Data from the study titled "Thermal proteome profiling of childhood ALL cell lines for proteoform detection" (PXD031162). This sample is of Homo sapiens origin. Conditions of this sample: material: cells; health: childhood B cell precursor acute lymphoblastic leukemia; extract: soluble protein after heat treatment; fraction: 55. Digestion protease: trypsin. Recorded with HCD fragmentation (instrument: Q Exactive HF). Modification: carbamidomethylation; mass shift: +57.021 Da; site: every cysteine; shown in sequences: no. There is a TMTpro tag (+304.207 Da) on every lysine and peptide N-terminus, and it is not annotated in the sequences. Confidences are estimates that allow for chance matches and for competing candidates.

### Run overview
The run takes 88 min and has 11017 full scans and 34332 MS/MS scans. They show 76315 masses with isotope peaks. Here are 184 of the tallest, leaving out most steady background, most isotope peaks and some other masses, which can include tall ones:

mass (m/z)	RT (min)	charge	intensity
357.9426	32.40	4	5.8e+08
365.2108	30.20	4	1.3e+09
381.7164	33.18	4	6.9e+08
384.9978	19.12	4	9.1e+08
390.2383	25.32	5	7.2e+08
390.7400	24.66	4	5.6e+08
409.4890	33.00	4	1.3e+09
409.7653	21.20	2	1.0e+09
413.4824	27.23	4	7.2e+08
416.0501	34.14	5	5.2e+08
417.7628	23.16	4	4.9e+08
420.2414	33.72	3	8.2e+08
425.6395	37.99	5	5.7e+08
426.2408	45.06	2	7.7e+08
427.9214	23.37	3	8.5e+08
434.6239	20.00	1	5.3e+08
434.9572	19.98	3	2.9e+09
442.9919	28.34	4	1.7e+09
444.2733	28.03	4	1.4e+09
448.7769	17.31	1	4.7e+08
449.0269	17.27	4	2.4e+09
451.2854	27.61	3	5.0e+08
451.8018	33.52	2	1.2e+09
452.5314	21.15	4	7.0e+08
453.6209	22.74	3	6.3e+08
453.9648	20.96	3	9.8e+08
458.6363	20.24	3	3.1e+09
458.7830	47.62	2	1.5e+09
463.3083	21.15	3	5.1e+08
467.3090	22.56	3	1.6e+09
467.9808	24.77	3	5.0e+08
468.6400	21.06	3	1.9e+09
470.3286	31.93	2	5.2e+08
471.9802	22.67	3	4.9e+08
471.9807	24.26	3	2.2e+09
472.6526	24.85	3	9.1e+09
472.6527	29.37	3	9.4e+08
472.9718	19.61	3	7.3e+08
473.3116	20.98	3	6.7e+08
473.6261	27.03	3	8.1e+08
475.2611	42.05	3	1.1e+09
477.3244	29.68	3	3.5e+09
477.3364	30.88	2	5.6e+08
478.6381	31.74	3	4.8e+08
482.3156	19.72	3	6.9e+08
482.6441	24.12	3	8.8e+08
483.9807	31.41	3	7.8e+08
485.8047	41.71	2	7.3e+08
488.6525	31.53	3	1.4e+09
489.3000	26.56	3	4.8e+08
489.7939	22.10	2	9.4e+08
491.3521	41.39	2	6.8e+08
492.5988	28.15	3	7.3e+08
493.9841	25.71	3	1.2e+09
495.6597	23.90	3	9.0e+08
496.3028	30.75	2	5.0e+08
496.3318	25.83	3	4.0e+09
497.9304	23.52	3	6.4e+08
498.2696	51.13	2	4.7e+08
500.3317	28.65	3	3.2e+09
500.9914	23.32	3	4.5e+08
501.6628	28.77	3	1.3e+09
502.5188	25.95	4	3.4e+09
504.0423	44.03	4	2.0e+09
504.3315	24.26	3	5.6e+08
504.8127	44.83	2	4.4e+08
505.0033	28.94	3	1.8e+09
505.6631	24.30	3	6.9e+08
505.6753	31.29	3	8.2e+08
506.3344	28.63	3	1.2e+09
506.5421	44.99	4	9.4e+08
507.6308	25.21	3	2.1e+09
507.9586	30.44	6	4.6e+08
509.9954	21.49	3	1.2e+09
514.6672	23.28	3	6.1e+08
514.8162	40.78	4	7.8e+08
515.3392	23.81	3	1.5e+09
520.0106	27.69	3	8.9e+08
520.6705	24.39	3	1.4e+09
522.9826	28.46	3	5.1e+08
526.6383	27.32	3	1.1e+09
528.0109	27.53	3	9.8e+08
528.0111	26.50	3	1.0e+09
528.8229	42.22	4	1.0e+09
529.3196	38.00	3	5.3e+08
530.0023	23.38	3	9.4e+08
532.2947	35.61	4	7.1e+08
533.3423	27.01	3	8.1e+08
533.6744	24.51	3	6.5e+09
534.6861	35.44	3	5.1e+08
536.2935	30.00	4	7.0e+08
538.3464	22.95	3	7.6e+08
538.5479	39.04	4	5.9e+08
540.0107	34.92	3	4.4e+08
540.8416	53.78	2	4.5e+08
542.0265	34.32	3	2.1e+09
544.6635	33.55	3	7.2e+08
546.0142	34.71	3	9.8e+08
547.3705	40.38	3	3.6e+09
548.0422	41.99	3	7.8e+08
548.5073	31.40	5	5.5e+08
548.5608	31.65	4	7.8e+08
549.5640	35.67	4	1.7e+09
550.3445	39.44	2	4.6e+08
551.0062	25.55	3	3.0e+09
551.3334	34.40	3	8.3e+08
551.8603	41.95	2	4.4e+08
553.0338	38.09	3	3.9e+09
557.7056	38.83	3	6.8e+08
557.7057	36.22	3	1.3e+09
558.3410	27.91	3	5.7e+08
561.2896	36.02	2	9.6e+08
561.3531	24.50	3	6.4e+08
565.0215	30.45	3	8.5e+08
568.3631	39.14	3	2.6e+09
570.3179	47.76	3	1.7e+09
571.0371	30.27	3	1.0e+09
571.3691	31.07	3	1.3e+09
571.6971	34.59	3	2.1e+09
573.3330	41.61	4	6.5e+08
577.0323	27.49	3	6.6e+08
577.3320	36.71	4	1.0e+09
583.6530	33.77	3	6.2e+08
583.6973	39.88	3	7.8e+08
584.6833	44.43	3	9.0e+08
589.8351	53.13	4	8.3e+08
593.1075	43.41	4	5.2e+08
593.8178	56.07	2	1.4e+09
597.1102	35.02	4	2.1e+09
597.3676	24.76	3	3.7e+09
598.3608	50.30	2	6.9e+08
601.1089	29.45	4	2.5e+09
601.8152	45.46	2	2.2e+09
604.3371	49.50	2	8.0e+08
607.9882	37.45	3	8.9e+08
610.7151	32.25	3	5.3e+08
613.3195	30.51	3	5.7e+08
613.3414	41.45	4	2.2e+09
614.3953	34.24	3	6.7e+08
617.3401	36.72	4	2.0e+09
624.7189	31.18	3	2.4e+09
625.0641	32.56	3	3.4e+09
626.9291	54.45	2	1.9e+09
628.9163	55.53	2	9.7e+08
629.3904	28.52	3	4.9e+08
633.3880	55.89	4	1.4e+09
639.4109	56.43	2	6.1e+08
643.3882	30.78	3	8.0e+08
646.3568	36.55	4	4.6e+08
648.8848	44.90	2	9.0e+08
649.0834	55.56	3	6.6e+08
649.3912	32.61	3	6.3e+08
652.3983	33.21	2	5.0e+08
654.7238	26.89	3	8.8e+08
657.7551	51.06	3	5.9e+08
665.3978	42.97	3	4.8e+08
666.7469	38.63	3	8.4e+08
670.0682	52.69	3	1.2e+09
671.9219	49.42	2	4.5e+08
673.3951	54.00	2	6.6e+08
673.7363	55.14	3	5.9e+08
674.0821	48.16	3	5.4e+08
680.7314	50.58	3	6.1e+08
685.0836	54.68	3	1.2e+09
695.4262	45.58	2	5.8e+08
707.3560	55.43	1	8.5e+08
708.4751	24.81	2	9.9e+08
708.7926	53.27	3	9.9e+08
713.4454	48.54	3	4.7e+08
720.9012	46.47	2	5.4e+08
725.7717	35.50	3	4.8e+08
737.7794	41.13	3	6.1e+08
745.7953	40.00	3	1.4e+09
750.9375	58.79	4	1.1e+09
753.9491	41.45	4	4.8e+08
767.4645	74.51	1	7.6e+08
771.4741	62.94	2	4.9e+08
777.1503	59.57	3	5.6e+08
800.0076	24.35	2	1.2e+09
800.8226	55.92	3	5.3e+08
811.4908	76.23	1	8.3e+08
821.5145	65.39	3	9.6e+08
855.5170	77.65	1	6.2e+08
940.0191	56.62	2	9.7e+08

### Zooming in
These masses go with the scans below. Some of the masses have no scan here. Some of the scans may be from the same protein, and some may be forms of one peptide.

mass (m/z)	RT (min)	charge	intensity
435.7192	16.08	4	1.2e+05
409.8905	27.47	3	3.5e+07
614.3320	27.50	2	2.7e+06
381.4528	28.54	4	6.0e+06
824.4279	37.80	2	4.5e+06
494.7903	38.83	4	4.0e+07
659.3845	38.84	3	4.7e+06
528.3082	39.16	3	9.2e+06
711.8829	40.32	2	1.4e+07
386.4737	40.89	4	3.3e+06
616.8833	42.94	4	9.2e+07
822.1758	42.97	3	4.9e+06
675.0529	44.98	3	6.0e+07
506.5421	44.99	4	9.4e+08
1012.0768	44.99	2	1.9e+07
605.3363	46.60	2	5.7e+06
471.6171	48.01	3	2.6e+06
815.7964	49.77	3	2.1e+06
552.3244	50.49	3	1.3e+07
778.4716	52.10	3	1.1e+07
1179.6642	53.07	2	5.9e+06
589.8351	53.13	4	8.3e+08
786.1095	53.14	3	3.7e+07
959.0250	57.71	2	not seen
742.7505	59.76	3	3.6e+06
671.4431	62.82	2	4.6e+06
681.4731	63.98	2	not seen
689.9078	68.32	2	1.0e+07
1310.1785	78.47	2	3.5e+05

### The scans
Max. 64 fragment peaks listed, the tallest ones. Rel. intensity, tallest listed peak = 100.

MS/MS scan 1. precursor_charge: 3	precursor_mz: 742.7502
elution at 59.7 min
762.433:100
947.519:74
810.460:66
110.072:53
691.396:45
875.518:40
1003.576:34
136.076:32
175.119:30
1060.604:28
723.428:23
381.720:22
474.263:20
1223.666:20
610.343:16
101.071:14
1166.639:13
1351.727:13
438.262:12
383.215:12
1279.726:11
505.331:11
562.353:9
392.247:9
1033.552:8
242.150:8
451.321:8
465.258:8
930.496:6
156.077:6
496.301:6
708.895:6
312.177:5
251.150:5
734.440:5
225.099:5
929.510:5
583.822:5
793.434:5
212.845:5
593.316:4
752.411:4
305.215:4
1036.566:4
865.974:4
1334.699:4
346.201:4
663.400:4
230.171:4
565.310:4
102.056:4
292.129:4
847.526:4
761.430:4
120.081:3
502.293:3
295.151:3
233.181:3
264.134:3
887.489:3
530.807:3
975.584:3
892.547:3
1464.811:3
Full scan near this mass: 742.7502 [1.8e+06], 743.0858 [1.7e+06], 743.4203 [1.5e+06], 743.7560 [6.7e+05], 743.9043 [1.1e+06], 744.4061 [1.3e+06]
Peptide: SIGEAIQYLHSINIAHR
Reliability: 0.99
Fragment assignments:
762.433	b5
947.519	y8
810.460	y7
110.072	immonium H
691.396	b4
875.518	b6
1003.576	b7
136.076	immonium Y
175.119	y1
1060.604	y9
723.428	y6
474.263	y8^2
1223.666	y10
610.343	y5
101.071	immonium Q
1166.639	b8
1351.727	y11
383.215	y3
1279.726	b9
505.331	b2
562.353	b3
392.247	b1
242.150	internal IQ
465.258	y8-18^2
930.496	y8-17
496.301	y4
708.895	b10^2
312.177	y2
251.150	internal LH
734.440	a5
225.099	internal HS
929.510	y8-18
793.434	y7-17
593.316	y5-17
752.411	b11^2
305.215	cleaved tag
865.974	b13^2
1334.699	y11-17
663.400	a4
102.056	immonium E
292.129	internal QY
847.526	a6
295.151	y2-17
264.134	internal QY-28
530.807	y9^2
975.584	a7
1464.811	y12

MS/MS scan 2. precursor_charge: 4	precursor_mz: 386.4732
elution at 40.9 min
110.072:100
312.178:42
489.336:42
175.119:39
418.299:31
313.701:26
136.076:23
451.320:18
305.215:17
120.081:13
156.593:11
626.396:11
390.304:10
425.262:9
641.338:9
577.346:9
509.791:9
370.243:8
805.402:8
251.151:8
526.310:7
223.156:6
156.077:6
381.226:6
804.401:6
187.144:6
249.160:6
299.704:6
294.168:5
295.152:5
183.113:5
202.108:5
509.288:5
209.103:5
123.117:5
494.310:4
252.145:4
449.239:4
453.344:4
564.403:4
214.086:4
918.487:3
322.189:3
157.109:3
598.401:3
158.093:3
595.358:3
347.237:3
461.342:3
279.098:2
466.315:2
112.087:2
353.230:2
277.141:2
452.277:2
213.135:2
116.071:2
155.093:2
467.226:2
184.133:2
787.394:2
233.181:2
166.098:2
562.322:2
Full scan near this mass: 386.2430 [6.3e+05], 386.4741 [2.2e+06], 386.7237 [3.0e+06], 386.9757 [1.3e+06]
Peptide: LAHLYDTLHR
Reliability: 0.99
Fragment assignments:
110.072	immonium H
312.178	y2
489.336	b2
175.119	y1
418.299	b1
313.701	b3^2
136.076	immonium Y
305.215	cleaved tag
156.593	y2^2
626.396	b3
390.304	a1
425.262	y3
641.338	y5
370.243	b4^2
251.151	internal HL
526.310	y4
223.156	internal HL-28
804.401	y6
294.168	y2-18
295.152	y2-17
509.288	b6^2
209.103	internal AH
322.189	internal AHL
157.109	y1-18
598.401	a3
158.093	y1-17
461.342	a2
279.098	internal YD
112.087	immonium R-17
213.135	y3^2
467.226	internal DTLH

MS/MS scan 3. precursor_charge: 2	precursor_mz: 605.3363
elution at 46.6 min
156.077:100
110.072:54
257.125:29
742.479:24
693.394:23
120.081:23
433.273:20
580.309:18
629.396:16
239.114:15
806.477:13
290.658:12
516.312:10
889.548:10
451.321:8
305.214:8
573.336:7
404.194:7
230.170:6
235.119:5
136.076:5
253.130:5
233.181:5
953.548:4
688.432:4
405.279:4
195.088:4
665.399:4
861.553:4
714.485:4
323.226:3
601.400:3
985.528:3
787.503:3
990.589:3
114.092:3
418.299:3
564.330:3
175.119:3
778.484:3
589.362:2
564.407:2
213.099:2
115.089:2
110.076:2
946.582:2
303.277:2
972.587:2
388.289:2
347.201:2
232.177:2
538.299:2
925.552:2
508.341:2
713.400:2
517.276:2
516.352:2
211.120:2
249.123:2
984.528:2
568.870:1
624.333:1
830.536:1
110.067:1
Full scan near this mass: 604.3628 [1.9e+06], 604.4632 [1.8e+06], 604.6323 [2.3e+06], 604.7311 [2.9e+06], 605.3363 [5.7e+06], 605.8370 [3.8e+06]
Peptide: QM(+15.99)LLFTH
Reliability: 0.99
Fragment assignments:
156.077	y1
110.072	immonium H
257.125	y2
742.479	b4-64
693.394	b3
120.081	immonium F
433.273	b1
580.309	b2
629.396	b3-64
239.114	y2-18
806.477	b4
516.312	b2-64
889.548	b5-64
305.214	cleaved tag
573.336	precursor-64^2
404.194	y3
953.548	b5
405.279	a1
665.399	a3
990.589	b6-64
778.484	a4
925.552	a5
713.400	y6-64
517.276	y4
249.123	internal FT

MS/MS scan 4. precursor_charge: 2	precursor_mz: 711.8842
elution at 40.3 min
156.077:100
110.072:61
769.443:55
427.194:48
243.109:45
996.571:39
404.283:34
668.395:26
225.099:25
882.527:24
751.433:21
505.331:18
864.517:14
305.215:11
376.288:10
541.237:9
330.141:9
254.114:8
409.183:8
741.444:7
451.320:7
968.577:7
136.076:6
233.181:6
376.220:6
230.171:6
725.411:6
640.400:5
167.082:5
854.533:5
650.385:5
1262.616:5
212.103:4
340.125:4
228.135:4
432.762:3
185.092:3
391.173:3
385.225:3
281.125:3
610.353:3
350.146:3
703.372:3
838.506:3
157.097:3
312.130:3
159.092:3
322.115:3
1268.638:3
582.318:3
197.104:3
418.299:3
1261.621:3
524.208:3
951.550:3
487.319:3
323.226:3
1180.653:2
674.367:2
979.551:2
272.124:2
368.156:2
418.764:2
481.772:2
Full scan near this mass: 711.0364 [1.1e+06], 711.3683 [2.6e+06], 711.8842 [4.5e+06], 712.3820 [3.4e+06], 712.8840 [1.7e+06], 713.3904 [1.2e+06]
Peptide: VTYTINPSSH
Reliability: 0.99
Fragment assignments:
156.077	y1
110.072	immonium H
769.443	b4
427.194	y4
243.109	y2
996.571	b6
404.283	b1
668.395	b3
225.099	y2-18
882.527	b5
751.433	b4-18
505.331	b2
864.517	b5-18
305.215	cleaved tag
376.288	a1
541.237	y5
330.141	y3
254.114	internal PSS-18
409.183	y4-18
741.444	a4
968.577	a6
136.076	immonium Y
640.400	a3
167.082	internal PS-18
854.533	a5
650.385	b3-18
212.103	internal NP
228.135	internal IN
185.092	internal PS
703.372	precursor-17^2
157.097	internal PS-28
312.130	y3-18
524.208	y5-17
487.319	b2-18
1180.653	b8
979.551	b6-17
272.124	internal PSS

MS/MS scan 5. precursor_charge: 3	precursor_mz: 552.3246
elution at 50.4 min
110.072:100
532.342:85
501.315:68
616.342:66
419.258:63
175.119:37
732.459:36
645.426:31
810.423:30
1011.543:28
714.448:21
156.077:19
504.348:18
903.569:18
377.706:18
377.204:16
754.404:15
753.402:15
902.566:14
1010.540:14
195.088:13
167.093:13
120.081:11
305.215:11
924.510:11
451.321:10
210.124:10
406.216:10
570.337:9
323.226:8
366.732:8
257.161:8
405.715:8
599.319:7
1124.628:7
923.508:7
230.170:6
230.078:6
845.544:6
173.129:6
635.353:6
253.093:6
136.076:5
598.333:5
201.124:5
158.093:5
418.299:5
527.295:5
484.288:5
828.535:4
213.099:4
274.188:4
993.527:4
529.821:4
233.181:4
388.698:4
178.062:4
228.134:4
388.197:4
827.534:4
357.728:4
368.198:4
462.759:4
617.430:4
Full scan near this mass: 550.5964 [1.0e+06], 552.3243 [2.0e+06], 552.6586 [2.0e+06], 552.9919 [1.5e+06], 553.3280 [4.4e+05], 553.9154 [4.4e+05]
Peptide: no confident match

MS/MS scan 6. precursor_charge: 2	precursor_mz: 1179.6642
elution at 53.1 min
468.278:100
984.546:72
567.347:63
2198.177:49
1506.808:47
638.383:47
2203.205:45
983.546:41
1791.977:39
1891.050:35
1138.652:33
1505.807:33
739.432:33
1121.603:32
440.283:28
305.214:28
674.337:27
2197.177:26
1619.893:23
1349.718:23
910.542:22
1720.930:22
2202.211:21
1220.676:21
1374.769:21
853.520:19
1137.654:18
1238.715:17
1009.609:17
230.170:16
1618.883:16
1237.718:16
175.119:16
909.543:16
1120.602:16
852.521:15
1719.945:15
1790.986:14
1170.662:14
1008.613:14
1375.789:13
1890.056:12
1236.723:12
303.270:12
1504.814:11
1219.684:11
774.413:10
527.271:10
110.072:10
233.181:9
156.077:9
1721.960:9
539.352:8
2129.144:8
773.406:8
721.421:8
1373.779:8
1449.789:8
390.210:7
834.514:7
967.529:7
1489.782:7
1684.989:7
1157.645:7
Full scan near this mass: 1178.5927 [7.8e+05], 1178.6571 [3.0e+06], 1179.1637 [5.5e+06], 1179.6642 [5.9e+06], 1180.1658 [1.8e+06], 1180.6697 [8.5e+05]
Peptide: YVATLGVEVHPLVFHTNR with an M+2 precursor
Reliability: 0.99
Fragment assignments:
468.278	b1
984.546	y8 M+1
567.347	b2
1506.808	y13 M+2
638.383	b3
983.546	y8
1138.652	b8 M+1
1505.807	y13 M+1
739.432	b4
1121.603	y9 M+1
440.283	a1
305.214	cleaved tag
674.337	y5
910.542	b6 M+1
853.520	b5 M+1
1137.654	b8
1238.715	b9 M+2
1009.609	b7 M+1
1237.718	b9 M+1
175.119	y1
909.543	b6
1120.602	y9
852.521	b5
1008.613	b7
1236.723	b9
1504.814	y13
1219.684	y10
774.413	y6 M+1
527.271	y4
110.072	immonium H
539.352	a2
773.406	y6
721.421	b4-18
1373.779	b10
390.210	y3
834.514	b5-18

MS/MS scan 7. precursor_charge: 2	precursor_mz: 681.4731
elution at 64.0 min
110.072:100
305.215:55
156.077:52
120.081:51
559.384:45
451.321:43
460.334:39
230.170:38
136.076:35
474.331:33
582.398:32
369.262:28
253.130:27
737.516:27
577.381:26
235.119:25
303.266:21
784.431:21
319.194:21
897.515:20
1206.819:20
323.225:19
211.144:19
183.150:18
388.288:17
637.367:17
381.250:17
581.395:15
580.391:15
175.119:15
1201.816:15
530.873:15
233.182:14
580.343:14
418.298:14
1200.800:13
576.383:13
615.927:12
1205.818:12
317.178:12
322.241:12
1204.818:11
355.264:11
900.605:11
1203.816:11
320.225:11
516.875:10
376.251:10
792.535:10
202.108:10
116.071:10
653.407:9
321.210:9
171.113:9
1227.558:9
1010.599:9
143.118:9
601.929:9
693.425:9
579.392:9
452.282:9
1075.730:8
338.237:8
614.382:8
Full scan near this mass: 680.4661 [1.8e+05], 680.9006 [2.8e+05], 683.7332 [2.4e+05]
Peptide: unidentified

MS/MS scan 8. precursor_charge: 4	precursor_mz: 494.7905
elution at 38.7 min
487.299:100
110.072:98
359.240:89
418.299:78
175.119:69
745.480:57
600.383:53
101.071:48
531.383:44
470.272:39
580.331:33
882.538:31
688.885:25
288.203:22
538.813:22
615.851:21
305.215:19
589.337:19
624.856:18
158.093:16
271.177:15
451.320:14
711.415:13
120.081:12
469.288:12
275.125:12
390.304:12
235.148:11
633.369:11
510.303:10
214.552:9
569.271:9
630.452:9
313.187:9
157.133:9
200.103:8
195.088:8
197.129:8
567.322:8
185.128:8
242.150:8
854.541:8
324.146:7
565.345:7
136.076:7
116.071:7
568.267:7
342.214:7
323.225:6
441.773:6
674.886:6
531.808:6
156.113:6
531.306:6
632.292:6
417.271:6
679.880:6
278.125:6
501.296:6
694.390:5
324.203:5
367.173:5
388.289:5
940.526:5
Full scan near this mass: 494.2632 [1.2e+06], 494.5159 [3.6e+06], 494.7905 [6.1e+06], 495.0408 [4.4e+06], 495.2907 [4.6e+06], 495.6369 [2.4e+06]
Peptide: LIVDHHGTAQLQALR
Reliability: 0.99
Fragment assignments:
487.299	y4
110.072	immonium H
359.240	y3
418.299	b1
175.119	y1
745.480	b4
600.383	y5
101.071	immonium Q
531.383	b2
470.272	y4-17
580.331	b8-18^2
882.538	b5
688.885	b10^2
288.203	y2
538.813	b7^2
615.851	b9-18^2
305.215	cleaved tag
589.337	b8^2
624.856	b9^2
158.093	y1-17
271.177	y2-17
711.415	y6-17
469.288	y4-18
275.125	internal HH
390.304	a1
510.303	b6^2
630.452	b3
313.187	internal AQL
157.133	internal AL-28
200.103	internal AQ
195.088	internal HG
185.128	internal AL
242.150	internal QL
854.541	a5
342.214	y3-17
441.773	b5^2
679.880	b10-18^2
501.296	b6-18^2
367.173	internal HGTA
940.526	y9-17

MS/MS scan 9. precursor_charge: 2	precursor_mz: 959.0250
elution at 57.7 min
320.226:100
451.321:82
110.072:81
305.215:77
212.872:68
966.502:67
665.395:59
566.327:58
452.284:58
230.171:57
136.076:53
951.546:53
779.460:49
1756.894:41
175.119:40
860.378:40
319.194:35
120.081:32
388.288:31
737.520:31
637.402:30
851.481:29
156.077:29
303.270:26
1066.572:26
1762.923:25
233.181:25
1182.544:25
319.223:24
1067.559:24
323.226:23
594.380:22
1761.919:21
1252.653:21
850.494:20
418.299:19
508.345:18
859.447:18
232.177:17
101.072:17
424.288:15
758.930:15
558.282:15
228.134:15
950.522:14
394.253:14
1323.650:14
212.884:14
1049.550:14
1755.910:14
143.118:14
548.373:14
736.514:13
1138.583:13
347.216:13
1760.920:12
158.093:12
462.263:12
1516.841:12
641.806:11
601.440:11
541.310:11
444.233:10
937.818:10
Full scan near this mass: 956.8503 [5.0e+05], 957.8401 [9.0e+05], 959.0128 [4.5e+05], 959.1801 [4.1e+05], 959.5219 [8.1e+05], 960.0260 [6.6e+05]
Peptide: FNVWDTAGQE(+14.02)K
Reliability: 0.90
Fragment assignments:
451.321	y1
305.215	cleaved tag
966.502	b5
665.395	b3
566.327	b2
452.284	b1
951.546	y6
779.460	y4
120.081	immonium F
637.402	a3
851.481	b4
1066.572	y7
1067.559	b6
594.380	y2
1252.653	y8
850.494	y5
101.072	immonium Q
424.288	a1
1049.550	b6-18
1138.583	b7

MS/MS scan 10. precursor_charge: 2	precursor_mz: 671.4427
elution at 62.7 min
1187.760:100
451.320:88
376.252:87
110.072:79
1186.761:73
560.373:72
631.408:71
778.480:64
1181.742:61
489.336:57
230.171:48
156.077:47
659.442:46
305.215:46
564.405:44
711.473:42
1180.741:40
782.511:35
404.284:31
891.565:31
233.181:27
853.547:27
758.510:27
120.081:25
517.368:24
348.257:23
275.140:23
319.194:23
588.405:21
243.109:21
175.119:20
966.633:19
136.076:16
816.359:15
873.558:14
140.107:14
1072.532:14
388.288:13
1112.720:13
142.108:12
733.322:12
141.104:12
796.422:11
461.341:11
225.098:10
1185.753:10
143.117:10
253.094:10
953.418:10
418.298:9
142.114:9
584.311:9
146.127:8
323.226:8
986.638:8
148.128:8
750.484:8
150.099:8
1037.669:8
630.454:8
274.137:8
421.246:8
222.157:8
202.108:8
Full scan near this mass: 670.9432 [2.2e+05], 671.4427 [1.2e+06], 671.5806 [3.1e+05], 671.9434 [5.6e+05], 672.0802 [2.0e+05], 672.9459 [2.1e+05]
Peptide: ALAAFLK
Reliability: 0.99
Fragment assignments:
451.320	y1
376.252	b1
560.373	b3
631.408	b4
778.480	b5
489.336	b2
305.215	cleaved tag
564.405	y2
711.473	y3
782.511	y4
891.565	b6
853.547	y5
120.081	immonium F
348.257	a1
966.633	y6
873.558	b6-18
461.341	a2
750.484	a5

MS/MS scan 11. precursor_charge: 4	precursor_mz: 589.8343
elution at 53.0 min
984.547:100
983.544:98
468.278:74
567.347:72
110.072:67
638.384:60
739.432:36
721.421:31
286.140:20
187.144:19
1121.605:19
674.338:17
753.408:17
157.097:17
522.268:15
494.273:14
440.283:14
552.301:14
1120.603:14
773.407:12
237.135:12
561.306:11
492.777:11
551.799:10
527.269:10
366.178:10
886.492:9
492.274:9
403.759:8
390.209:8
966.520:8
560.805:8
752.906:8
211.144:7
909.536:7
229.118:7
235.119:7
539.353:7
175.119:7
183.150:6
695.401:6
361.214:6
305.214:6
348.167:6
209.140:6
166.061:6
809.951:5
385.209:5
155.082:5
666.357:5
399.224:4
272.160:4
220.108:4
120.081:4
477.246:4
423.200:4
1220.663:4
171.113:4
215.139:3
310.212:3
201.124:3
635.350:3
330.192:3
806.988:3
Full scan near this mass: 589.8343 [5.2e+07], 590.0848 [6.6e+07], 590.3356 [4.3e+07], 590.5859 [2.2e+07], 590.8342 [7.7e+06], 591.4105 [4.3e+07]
Peptide: YVATLGVEVHPLVFHTNR
Reliability: 0.99
Fragment assignments:
984.547	y8 M+1
983.544	y8
468.278	b1
567.347	b2
110.072	immonium H
638.384	b3
739.432	b4
721.421	b4-18
286.140	internal GVE
187.144	internal TL-28
674.338	y5
157.097	internal GV
440.283	a1
552.301	y9-18^2 M+1
1120.603	y9
773.407	y6
237.135	internal VH
492.777	y8^2 M+1
551.799	y9-18^2
527.269	y4
366.178	internal EVH
886.492	y7
492.274	y8^2
390.209	y3
966.520	y8-17
560.805	y9^2
752.906	y13^2
211.144	internal PL
909.536	b6
229.118	internal VE
235.119	internal HP
539.353	a2
175.119	y1
183.150	internal PL-28
305.214	cleaved tag
348.167	internal EVH-18
209.140	internal VH-28
385.209	internal GVEV
399.224	internal LGVE
272.160	internal VAT
120.081	immonium F
171.113	internal VA
215.139	internal TL
310.212	internal PLV
201.124	internal VE-28

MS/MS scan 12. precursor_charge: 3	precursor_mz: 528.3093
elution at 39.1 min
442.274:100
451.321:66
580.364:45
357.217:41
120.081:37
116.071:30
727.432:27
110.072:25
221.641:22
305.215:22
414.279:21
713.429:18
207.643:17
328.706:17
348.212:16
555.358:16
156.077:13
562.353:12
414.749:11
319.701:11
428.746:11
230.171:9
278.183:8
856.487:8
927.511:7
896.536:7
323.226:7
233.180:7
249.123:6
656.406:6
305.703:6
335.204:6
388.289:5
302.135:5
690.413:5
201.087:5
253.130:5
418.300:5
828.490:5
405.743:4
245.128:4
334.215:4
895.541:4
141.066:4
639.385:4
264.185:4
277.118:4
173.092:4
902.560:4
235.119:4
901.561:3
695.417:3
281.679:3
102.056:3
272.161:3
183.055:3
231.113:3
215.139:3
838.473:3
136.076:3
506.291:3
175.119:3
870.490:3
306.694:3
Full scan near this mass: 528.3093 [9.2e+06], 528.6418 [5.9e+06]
Peptide: HLTGE(+14.02)FEK
Reliability: 0.90
Fragment assignments:
442.274	b1
451.321	y1
580.364	y2
357.217	b4^2
120.081	immonium F
727.432	y3
110.072	immonium H
221.641	b1^2
305.215	cleaved tag
414.279	a1
713.429	b4
328.706	b3^2
348.212	b4-18^2
555.358	b2
562.353	y2-18
319.701	b3-18^2
428.746	b5^2
278.183	b2^2
856.487	b5
927.511	y5
249.123	internal FE-28
656.406	b3
302.135	internal TGE(+14.02)
201.087	internal GE(+14.02)
828.490	a5
277.118	internal FE
173.092	internal GE(+14.02)-28
695.417	b4-18
281.679	y2-18^2
102.056	immonium E
272.161	internal LTG
215.139	internal LT
838.473	b5-18
870.490	y4

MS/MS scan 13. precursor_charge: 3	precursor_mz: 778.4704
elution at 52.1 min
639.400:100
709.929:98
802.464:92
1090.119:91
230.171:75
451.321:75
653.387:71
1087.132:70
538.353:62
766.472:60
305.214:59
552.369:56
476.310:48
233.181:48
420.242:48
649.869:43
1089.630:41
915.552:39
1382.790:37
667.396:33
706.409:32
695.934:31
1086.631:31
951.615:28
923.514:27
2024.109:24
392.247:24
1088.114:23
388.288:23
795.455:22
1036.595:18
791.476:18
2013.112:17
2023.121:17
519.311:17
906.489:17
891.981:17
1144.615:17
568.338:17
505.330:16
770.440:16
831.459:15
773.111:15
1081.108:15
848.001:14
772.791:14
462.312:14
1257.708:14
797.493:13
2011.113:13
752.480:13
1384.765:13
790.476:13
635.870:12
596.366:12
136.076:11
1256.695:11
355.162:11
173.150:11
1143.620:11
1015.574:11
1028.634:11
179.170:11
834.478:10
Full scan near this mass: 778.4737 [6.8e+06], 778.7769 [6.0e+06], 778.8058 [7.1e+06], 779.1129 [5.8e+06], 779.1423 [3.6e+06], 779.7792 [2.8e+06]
Peptide: DVKPE(+14.02)NLLYTSK
Reliability: 0.90
Fragment assignments:
639.400	y3
709.929	b7^2
802.464	y4
451.321	y1
653.387	b6^2
538.353	y2
766.472	b8^2
305.214	cleaved tag
476.310	b3^2
420.242	b1
915.552	y5
1382.790	y9
951.615	b3
392.247	a1
519.311	b2
848.001	b9^2
772.791	precursor-17^3
596.366	b5^2
136.076	immonium Y
355.162	internal PE(+14.02)N
1028.634	y6

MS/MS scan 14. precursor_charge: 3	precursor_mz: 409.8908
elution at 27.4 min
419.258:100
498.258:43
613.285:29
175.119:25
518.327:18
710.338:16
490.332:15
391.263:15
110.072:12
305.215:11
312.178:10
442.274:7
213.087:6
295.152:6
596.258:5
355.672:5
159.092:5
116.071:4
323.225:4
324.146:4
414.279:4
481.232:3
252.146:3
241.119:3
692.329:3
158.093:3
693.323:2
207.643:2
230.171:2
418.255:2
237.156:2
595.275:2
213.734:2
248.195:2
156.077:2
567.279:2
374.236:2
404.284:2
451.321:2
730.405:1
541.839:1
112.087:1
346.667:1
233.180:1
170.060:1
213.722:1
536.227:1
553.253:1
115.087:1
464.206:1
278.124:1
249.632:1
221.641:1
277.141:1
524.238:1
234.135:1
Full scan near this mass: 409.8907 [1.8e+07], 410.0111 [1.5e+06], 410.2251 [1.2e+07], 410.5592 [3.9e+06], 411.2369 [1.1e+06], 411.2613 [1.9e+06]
Peptide: NVPN(+0.98)WHR
Reliability: 0.99
Fragment assignments:
419.258	b1
498.258	y3
613.285	y4
175.119	y1
518.327	b2
710.338	y5
490.332	a2
391.263	a1
110.072	immonium H
305.215	cleaved tag
312.178	y2
213.087	internal PN(+0.98)
295.152	y2-17
596.258	y4-17
355.672	y5^2
159.092	immonium W
324.146	internal WH
481.232	y3-17
241.119	y3-17^2
158.093	y1-17
595.275	y4-18
730.405	b4
112.087	immonium R-17
536.227	internal PN(+0.98)WH
249.632	y3^2

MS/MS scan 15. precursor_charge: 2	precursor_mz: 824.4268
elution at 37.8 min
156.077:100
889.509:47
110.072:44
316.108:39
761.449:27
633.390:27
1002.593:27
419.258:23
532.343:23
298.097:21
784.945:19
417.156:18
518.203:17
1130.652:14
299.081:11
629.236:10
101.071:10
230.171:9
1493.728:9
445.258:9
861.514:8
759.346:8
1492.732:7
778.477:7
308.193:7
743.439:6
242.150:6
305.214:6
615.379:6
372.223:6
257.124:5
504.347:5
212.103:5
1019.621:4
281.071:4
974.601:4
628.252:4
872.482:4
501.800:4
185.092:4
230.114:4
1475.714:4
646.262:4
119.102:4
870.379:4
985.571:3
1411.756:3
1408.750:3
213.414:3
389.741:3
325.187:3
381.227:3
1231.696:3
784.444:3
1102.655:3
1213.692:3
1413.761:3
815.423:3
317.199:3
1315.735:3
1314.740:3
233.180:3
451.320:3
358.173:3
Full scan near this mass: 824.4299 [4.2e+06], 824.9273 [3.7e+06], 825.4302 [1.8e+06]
Peptide: NLTQQLQTTCH
Reliability: 0.99
Fragment assignments:
156.077	y1
889.509	b5
110.072	immonium H
316.108	y2
761.449	b4
633.390	b3
1002.593	b6
419.258	b1
532.343	b2
298.097	y2-18
417.156	y3
518.203	y4
1130.652	b7
629.236	y5-17
101.071	immonium Q
861.514	a5
759.346	y6
743.439	b4-18
242.150	internal QL
305.214	cleaved tag
615.379	b3-18
257.124	internal QQ
504.347	a2
212.103	internal TQ-18
974.601	a6
628.252	y5-18
872.482	b5-17
230.114	internal TQ
646.262	y5
870.379	y7-17
985.571	b6-17
1231.696	b8
1102.655	a7
1213.692	b8-18
815.423	precursor-18^2
1315.735	b9-18 M+1
1314.740	b9-18
358.173	internal TQQ

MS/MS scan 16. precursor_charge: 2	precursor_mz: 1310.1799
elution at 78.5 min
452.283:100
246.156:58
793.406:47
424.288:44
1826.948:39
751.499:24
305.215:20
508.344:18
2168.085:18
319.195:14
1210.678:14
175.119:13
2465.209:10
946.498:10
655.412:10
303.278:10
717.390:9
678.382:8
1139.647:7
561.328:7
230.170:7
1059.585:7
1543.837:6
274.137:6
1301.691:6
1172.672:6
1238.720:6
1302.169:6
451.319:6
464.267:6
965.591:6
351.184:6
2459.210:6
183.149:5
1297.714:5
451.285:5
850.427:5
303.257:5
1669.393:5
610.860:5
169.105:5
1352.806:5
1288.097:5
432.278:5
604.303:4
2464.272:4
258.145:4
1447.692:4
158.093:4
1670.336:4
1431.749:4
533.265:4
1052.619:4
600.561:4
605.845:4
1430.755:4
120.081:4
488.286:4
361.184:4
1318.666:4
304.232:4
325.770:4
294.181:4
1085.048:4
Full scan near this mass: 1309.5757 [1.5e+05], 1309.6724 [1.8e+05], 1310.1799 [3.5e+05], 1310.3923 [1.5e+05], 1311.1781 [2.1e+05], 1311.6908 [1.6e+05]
Peptide: FPEDGPELEEILTQLATADAR
Reliability: 0.99
Fragment assignments:
452.283	b1
246.156	y2
793.406	b4
424.288	a1
1826.948	y17
305.215	cleaved tag
2168.085	y20
175.119	y1
946.498	y9
717.390	y7
678.382	b3
1059.585	y10
1543.837	y14
1172.672	y11
850.427	b5
604.303	y6
1447.692	b10
158.093	y1-17
1431.749	y13 M+1
533.265	y5
1430.755	y13
120.081	immonium F
361.184	y3
1318.666	b9

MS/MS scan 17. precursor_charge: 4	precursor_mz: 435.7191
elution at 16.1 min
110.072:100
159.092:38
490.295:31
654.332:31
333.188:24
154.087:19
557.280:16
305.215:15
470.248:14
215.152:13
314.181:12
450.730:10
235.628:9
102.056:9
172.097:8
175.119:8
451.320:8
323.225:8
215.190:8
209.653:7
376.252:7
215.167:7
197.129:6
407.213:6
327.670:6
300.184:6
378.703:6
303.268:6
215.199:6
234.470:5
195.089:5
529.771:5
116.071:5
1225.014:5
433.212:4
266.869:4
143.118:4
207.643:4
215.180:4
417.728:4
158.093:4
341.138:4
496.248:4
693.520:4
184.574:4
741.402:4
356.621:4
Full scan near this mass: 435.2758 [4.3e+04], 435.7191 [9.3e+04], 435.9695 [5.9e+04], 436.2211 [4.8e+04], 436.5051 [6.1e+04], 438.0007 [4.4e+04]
Peptide: ANHEGSWPSHGTR
Reliability: 0.99
Fragment assignments:
110.072	immonium H
159.092	immonium W
490.295	b2
654.332	y6
333.188	y3
557.280	y5
305.215	cleaved tag
470.248	y4
314.181	b3^2
450.730	b6^2
235.628	y4^2
102.056	immonium E
175.119	y1
376.252	b1
407.213	b5^2
327.670	y6^2
378.703	b4^2
195.089	internal HG
158.093	y1-17

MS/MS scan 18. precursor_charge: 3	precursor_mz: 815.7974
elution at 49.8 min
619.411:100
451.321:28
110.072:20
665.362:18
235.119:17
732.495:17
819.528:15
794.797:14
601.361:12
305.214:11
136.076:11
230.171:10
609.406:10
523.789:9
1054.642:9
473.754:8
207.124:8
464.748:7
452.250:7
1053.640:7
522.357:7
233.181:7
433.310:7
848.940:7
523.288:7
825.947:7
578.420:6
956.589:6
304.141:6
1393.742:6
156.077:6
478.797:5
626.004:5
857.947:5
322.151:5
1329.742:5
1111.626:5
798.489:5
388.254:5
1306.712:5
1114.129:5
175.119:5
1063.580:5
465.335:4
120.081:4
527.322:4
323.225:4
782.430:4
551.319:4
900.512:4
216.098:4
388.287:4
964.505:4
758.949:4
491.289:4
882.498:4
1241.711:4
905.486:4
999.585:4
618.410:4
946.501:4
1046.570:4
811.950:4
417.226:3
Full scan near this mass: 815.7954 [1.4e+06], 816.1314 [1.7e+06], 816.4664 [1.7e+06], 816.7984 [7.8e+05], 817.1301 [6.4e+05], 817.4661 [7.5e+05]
Peptide: M(+15.99)VNPTTVLESPHSLPAK
Reliability: 0.99
Fragment assignments:
619.411	y3
451.321	y1
110.072	immonium H
665.362	b3
235.119	internal PH
732.495	y4
819.528	y5
601.361	b3-64
305.214	cleaved tag
1054.642	y7 M+1
207.124	internal PH-28
452.250	b1
1053.640	y7
522.357	y2
433.310	y1-18
956.589	y6
304.141	internal SPH-18
478.797	y6^2
322.151	internal SPH
1063.580	b7
527.322	y7^2
551.319	b2
900.512	b6-64
964.505	b6
882.498	y14-17^2
1241.711	b9-64
999.585	b7-64
946.501	b6-18

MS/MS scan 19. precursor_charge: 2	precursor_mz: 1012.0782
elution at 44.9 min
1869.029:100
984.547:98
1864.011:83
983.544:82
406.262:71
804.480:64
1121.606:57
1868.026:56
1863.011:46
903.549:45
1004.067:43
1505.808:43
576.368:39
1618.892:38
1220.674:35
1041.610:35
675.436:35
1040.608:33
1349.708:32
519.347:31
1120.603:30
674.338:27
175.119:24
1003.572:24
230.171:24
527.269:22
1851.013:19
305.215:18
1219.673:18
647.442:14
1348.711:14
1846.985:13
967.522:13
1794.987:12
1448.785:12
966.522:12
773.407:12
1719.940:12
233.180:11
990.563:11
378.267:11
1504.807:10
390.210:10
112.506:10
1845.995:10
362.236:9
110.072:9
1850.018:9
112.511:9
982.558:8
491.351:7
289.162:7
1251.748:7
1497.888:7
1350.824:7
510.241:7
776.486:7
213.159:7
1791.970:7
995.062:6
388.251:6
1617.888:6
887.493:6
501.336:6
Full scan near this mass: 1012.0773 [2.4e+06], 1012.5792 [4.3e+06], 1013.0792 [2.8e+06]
Relative to scan 11, this peptide measures about 333.17 Da lighter. The peaks in common include that scan's y1, y3, y4, y5, y6, y8 and y9. Shifted by that mass: that scan's b4 to 406.262 (b1 here), b6 to 576.368 (b3 here).
Peptide: TLGVEVHPLVFHTNR
Reliability: 0.99
Fragment assignments:
984.547	y8 M+1
983.544	y8
406.262	b1
804.480	b5
903.549	b6
1004.067	precursor-17^2 M+1
576.368	b3
1041.610	b7 M+1
675.436	b4
1040.608	b7
519.347	b2
1120.603	y9
674.338	y5
175.119	y1
1003.572	precursor-17^2
527.269	y4
305.215	cleaved tag
1219.673	y10
647.442	a4
1348.711	y11
967.522	y8-17 M+1
966.522	y8-17
773.407	y6
378.267	a1
1504.807	y13
390.210	y3
110.072	immonium H
491.351	a2
289.162	y2
510.241	y4-17
776.486	a5
213.159	internal LV
1617.888	y14
501.336	b2-18

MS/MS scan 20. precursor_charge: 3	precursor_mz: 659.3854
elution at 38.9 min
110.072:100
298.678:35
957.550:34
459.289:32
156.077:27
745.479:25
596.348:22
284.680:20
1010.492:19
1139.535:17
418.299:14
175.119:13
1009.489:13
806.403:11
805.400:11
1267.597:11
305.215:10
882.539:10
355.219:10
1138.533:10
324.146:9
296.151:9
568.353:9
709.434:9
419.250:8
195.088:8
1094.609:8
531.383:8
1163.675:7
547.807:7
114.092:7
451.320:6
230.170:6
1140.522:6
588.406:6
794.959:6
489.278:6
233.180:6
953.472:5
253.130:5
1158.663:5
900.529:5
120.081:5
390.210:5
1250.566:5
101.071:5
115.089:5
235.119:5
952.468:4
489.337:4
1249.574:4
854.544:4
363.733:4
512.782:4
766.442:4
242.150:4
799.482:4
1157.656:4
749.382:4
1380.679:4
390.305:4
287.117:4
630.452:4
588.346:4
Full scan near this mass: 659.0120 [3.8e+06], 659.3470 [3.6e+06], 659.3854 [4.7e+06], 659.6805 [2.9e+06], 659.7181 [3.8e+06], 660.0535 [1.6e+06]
The same neutral mass as scan 8, in a different charge state and at about the same time. The peaks in common include scan 8's b1, b2, b3, b4, b5 and y1.
Peptide: LIVDHHGTAQLQALR
Reliability: 0.99
Fragment assignments:
110.072	immonium H
957.550	y9
745.479	b4
418.299	b1
175.119	y1
305.215	cleaved tag
882.539	b5
1094.609	y10
531.383	b2
547.807	y10^2
900.529	y8
101.071	immonium Q
854.544	a5
799.482	y7
390.305	a1
630.452	b3
Likely co-fragmented peptide: PGHLQEGFGCVVTNR, 3+, precursor 659.01. Ions: y3 390.210, b2 459.289, y4 489.278, y5 588.346, b3 596.348, b4 709.434, y7 805.400, y8 952.468, y9 1009.489, y10 1138.533

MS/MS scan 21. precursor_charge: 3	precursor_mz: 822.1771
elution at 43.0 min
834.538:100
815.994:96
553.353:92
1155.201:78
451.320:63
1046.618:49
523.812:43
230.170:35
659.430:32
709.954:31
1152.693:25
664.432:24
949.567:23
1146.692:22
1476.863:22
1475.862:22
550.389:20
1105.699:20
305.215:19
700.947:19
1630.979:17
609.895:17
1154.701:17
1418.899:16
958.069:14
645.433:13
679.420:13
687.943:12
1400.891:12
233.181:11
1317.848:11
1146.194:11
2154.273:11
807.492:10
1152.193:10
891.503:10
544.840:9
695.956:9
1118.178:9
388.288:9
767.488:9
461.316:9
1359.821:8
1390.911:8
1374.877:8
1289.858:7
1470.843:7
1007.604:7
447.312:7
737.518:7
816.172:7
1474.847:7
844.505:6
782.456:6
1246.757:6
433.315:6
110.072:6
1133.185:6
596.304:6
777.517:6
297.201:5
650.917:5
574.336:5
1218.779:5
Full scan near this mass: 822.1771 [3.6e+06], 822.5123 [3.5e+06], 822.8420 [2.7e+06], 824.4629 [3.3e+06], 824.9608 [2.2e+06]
Peptide: RKPDIVTPN(+0.98)GLNVK
Reliability: 0.99
Fragment assignments:
834.538	y5
815.994	b9^2
553.353	b4^2
451.320	y1
1046.618	y7
523.812	y7^2
659.430	b6^2
709.954	b7^2
664.432	y3
949.567	y6
550.389	y2
1105.699	b4
305.215	cleaved tag
700.947	b7-18^2
1630.979	b9
609.895	b5^2
1418.899	b7
958.069	b12^2
1400.891	b7-18
1317.848	b6
544.840	b4-17^2
461.316	b1
1359.821	y10
1390.911	a7
1289.858	a6
1007.604	b13^2
447.312	b2^2
816.172	precursor-18^3
1474.847	y11
844.505	b10^2
596.304	internal PN(+0.98)GLNV
777.517	y4
650.917	b6-17^2
574.336	y8^2
1218.779	b5

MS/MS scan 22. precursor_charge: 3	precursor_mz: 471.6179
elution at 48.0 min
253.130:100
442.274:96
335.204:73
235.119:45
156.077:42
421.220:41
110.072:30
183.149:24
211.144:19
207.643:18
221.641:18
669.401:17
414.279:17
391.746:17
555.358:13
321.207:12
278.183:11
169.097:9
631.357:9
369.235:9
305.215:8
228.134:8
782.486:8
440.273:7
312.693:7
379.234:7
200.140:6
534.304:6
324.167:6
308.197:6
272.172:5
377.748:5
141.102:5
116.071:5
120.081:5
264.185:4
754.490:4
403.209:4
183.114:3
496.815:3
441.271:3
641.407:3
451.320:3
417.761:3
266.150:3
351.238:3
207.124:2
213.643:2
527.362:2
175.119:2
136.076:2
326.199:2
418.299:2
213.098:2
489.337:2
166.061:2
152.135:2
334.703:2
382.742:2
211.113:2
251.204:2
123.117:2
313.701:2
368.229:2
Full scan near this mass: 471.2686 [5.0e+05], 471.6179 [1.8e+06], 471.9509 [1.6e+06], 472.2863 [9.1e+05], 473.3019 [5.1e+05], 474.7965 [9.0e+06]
Peptide: HINLPLPAPH
Reliability: 0.99
Fragment assignments:
253.130	y2
442.274	b1
335.204	b3^2
235.119	y2-18
156.077	y1
421.220	y4
110.072	immonium H
183.149	internal LP-28
211.144	internal LP
221.641	b1^2
669.401	b3
414.279	a1
391.746	b4^2
555.358	b2
278.183	b2^2
169.097	internal PA
631.357	y6
305.215	cleaved tag
228.134	internal IN
782.486	b4
440.273	b5^2
379.234	internal PLPA
200.140	internal IN-28
534.304	y5
324.167	y3
308.197	internal PLP
141.102	internal PA-28
754.490	a4
403.209	y4-18
496.815	b6^2
641.407	a3
266.150	internal PAP
527.362	a2
326.199	b3-18^2
382.742	b4-18^2
211.113	y4^2

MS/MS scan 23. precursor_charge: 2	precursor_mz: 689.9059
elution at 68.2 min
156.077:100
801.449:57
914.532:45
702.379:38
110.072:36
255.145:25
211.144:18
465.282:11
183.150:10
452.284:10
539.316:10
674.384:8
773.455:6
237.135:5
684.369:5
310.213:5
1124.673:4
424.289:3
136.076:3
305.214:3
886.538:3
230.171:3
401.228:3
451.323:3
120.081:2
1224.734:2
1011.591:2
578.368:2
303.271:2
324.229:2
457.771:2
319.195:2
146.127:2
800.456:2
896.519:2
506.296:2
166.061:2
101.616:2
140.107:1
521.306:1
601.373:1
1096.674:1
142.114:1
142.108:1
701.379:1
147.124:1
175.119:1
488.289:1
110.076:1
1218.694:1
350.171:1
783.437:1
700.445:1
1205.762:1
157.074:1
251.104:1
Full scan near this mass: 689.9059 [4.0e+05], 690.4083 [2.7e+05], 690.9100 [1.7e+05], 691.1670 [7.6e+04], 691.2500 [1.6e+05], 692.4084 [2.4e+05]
Peptide: FSYVLPLVH
Reliability: 0.99
Fragment assignments:
156.077	y1
801.449	b4
914.532	b5
702.379	b3
110.072	immonium H
255.145	y2
211.144	internal LP
465.282	y4
183.150	internal LP-28
452.284	b1
539.316	b2
674.384	a3
773.455	a4
237.135	y2-18
684.369	b3-18
310.213	internal VLP
1124.673	b7
424.289	a1
136.076	immonium Y
305.214	cleaved tag
886.538	a5
120.081	immonium F
1011.591	b6
578.368	y5
324.229	internal LPL
896.519	b5-18
521.306	b2-18
1096.674	a7
350.171	internal SYV
783.437	b4-18
251.104	internal SY

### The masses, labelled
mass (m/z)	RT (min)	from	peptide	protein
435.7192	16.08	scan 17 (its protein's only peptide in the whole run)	ANHEGSWPSHGTR	ARID1A (rests on one peptide)
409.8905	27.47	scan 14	NVPN(+0.98)WHR	RAN
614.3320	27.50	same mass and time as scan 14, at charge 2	NVPN(+0.98)WHR	RAN
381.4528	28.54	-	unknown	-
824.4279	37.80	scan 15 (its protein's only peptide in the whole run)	NLTQQLQTTCH	PLIN2 (rests on one peptide)
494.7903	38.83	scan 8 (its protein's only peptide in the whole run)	LIVDHHGTAQLQALR	INTS3 (rests on one peptide)
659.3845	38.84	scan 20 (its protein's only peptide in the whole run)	LIVDHHGTAQLQALR	INTS3 (rests on one peptide)
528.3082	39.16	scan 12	HLTGE(+14.02)FEK	RAN
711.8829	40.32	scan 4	VTYTINPSSH	HUWE1
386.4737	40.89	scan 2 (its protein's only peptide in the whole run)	LAHLYDTLHR	DOCK9 (rests on one peptide)
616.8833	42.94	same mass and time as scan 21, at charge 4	RKPDIVTPN(+0.98)GLNVK	GYS1
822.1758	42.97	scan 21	RKPDIVTPN(+0.98)GLNVK	GYS1
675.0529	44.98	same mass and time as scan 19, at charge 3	TLGVEVHPLVFHTNR	RAN
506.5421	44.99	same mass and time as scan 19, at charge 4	TLGVEVHPLVFHTNR	RAN
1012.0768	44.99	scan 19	TLGVEVHPLVFHTNR	RAN
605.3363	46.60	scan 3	QM(+15.99)LLFTH	HUWE1
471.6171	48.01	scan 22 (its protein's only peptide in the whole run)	HINLPLPAPH	HELZ (rests on one peptide)
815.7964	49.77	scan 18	M(+15.99)VNPTTVLESPHSLPAK	HUWE1
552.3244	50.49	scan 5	unknown	-
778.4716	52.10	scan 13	DVKPE(+14.02)NLLYTSK	MAPKAPK2 (or a close relative)
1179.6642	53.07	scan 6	YVATLGVEVHPLVFHTNR with an M+2 precursor	RAN
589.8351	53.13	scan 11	YVATLGVEVHPLVFHTNR	RAN
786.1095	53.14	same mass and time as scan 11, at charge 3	YVATLGVEVHPLVFHTNR	RAN
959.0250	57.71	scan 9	FNVWDTAGQE(+14.02)K	RAN
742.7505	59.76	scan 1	SIGEAIQYLHSINIAHR	MAPKAPK2
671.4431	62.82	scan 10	ALAAFLK	RPS19
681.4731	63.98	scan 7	unknown	-
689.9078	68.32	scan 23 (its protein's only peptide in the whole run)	FSYVLPLVH	PLXND1 (rests on one peptide)
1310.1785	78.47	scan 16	FPEDGPELEEILTQLATADAR	DPP3

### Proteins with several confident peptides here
- Scans 1 and 13: 2 peptides of MAP kinase-activated protein kinase 2 (MAPKAPK2, P49137). These scans cover residues 169-197 of its 400 residues. 1 of the peptides could also come from a close relative.
- Scans 3, 4 and 18: 3 peptides of E3 ubiquitin-protein ligase HUWE1 (HUWE1, Q7Z6Z7). These scans cover residues 254-260, 1209-1225 and 4089-4098 of its 4374 residues.
- Scans 6, 9, 11, 12, 14 and 19: 5 peptides of GTP-binding nuclear protein Ran (RAN, P62826). These scans cover residues 30-37, 39-56, 61-71 and 100-106 of its 216 residues.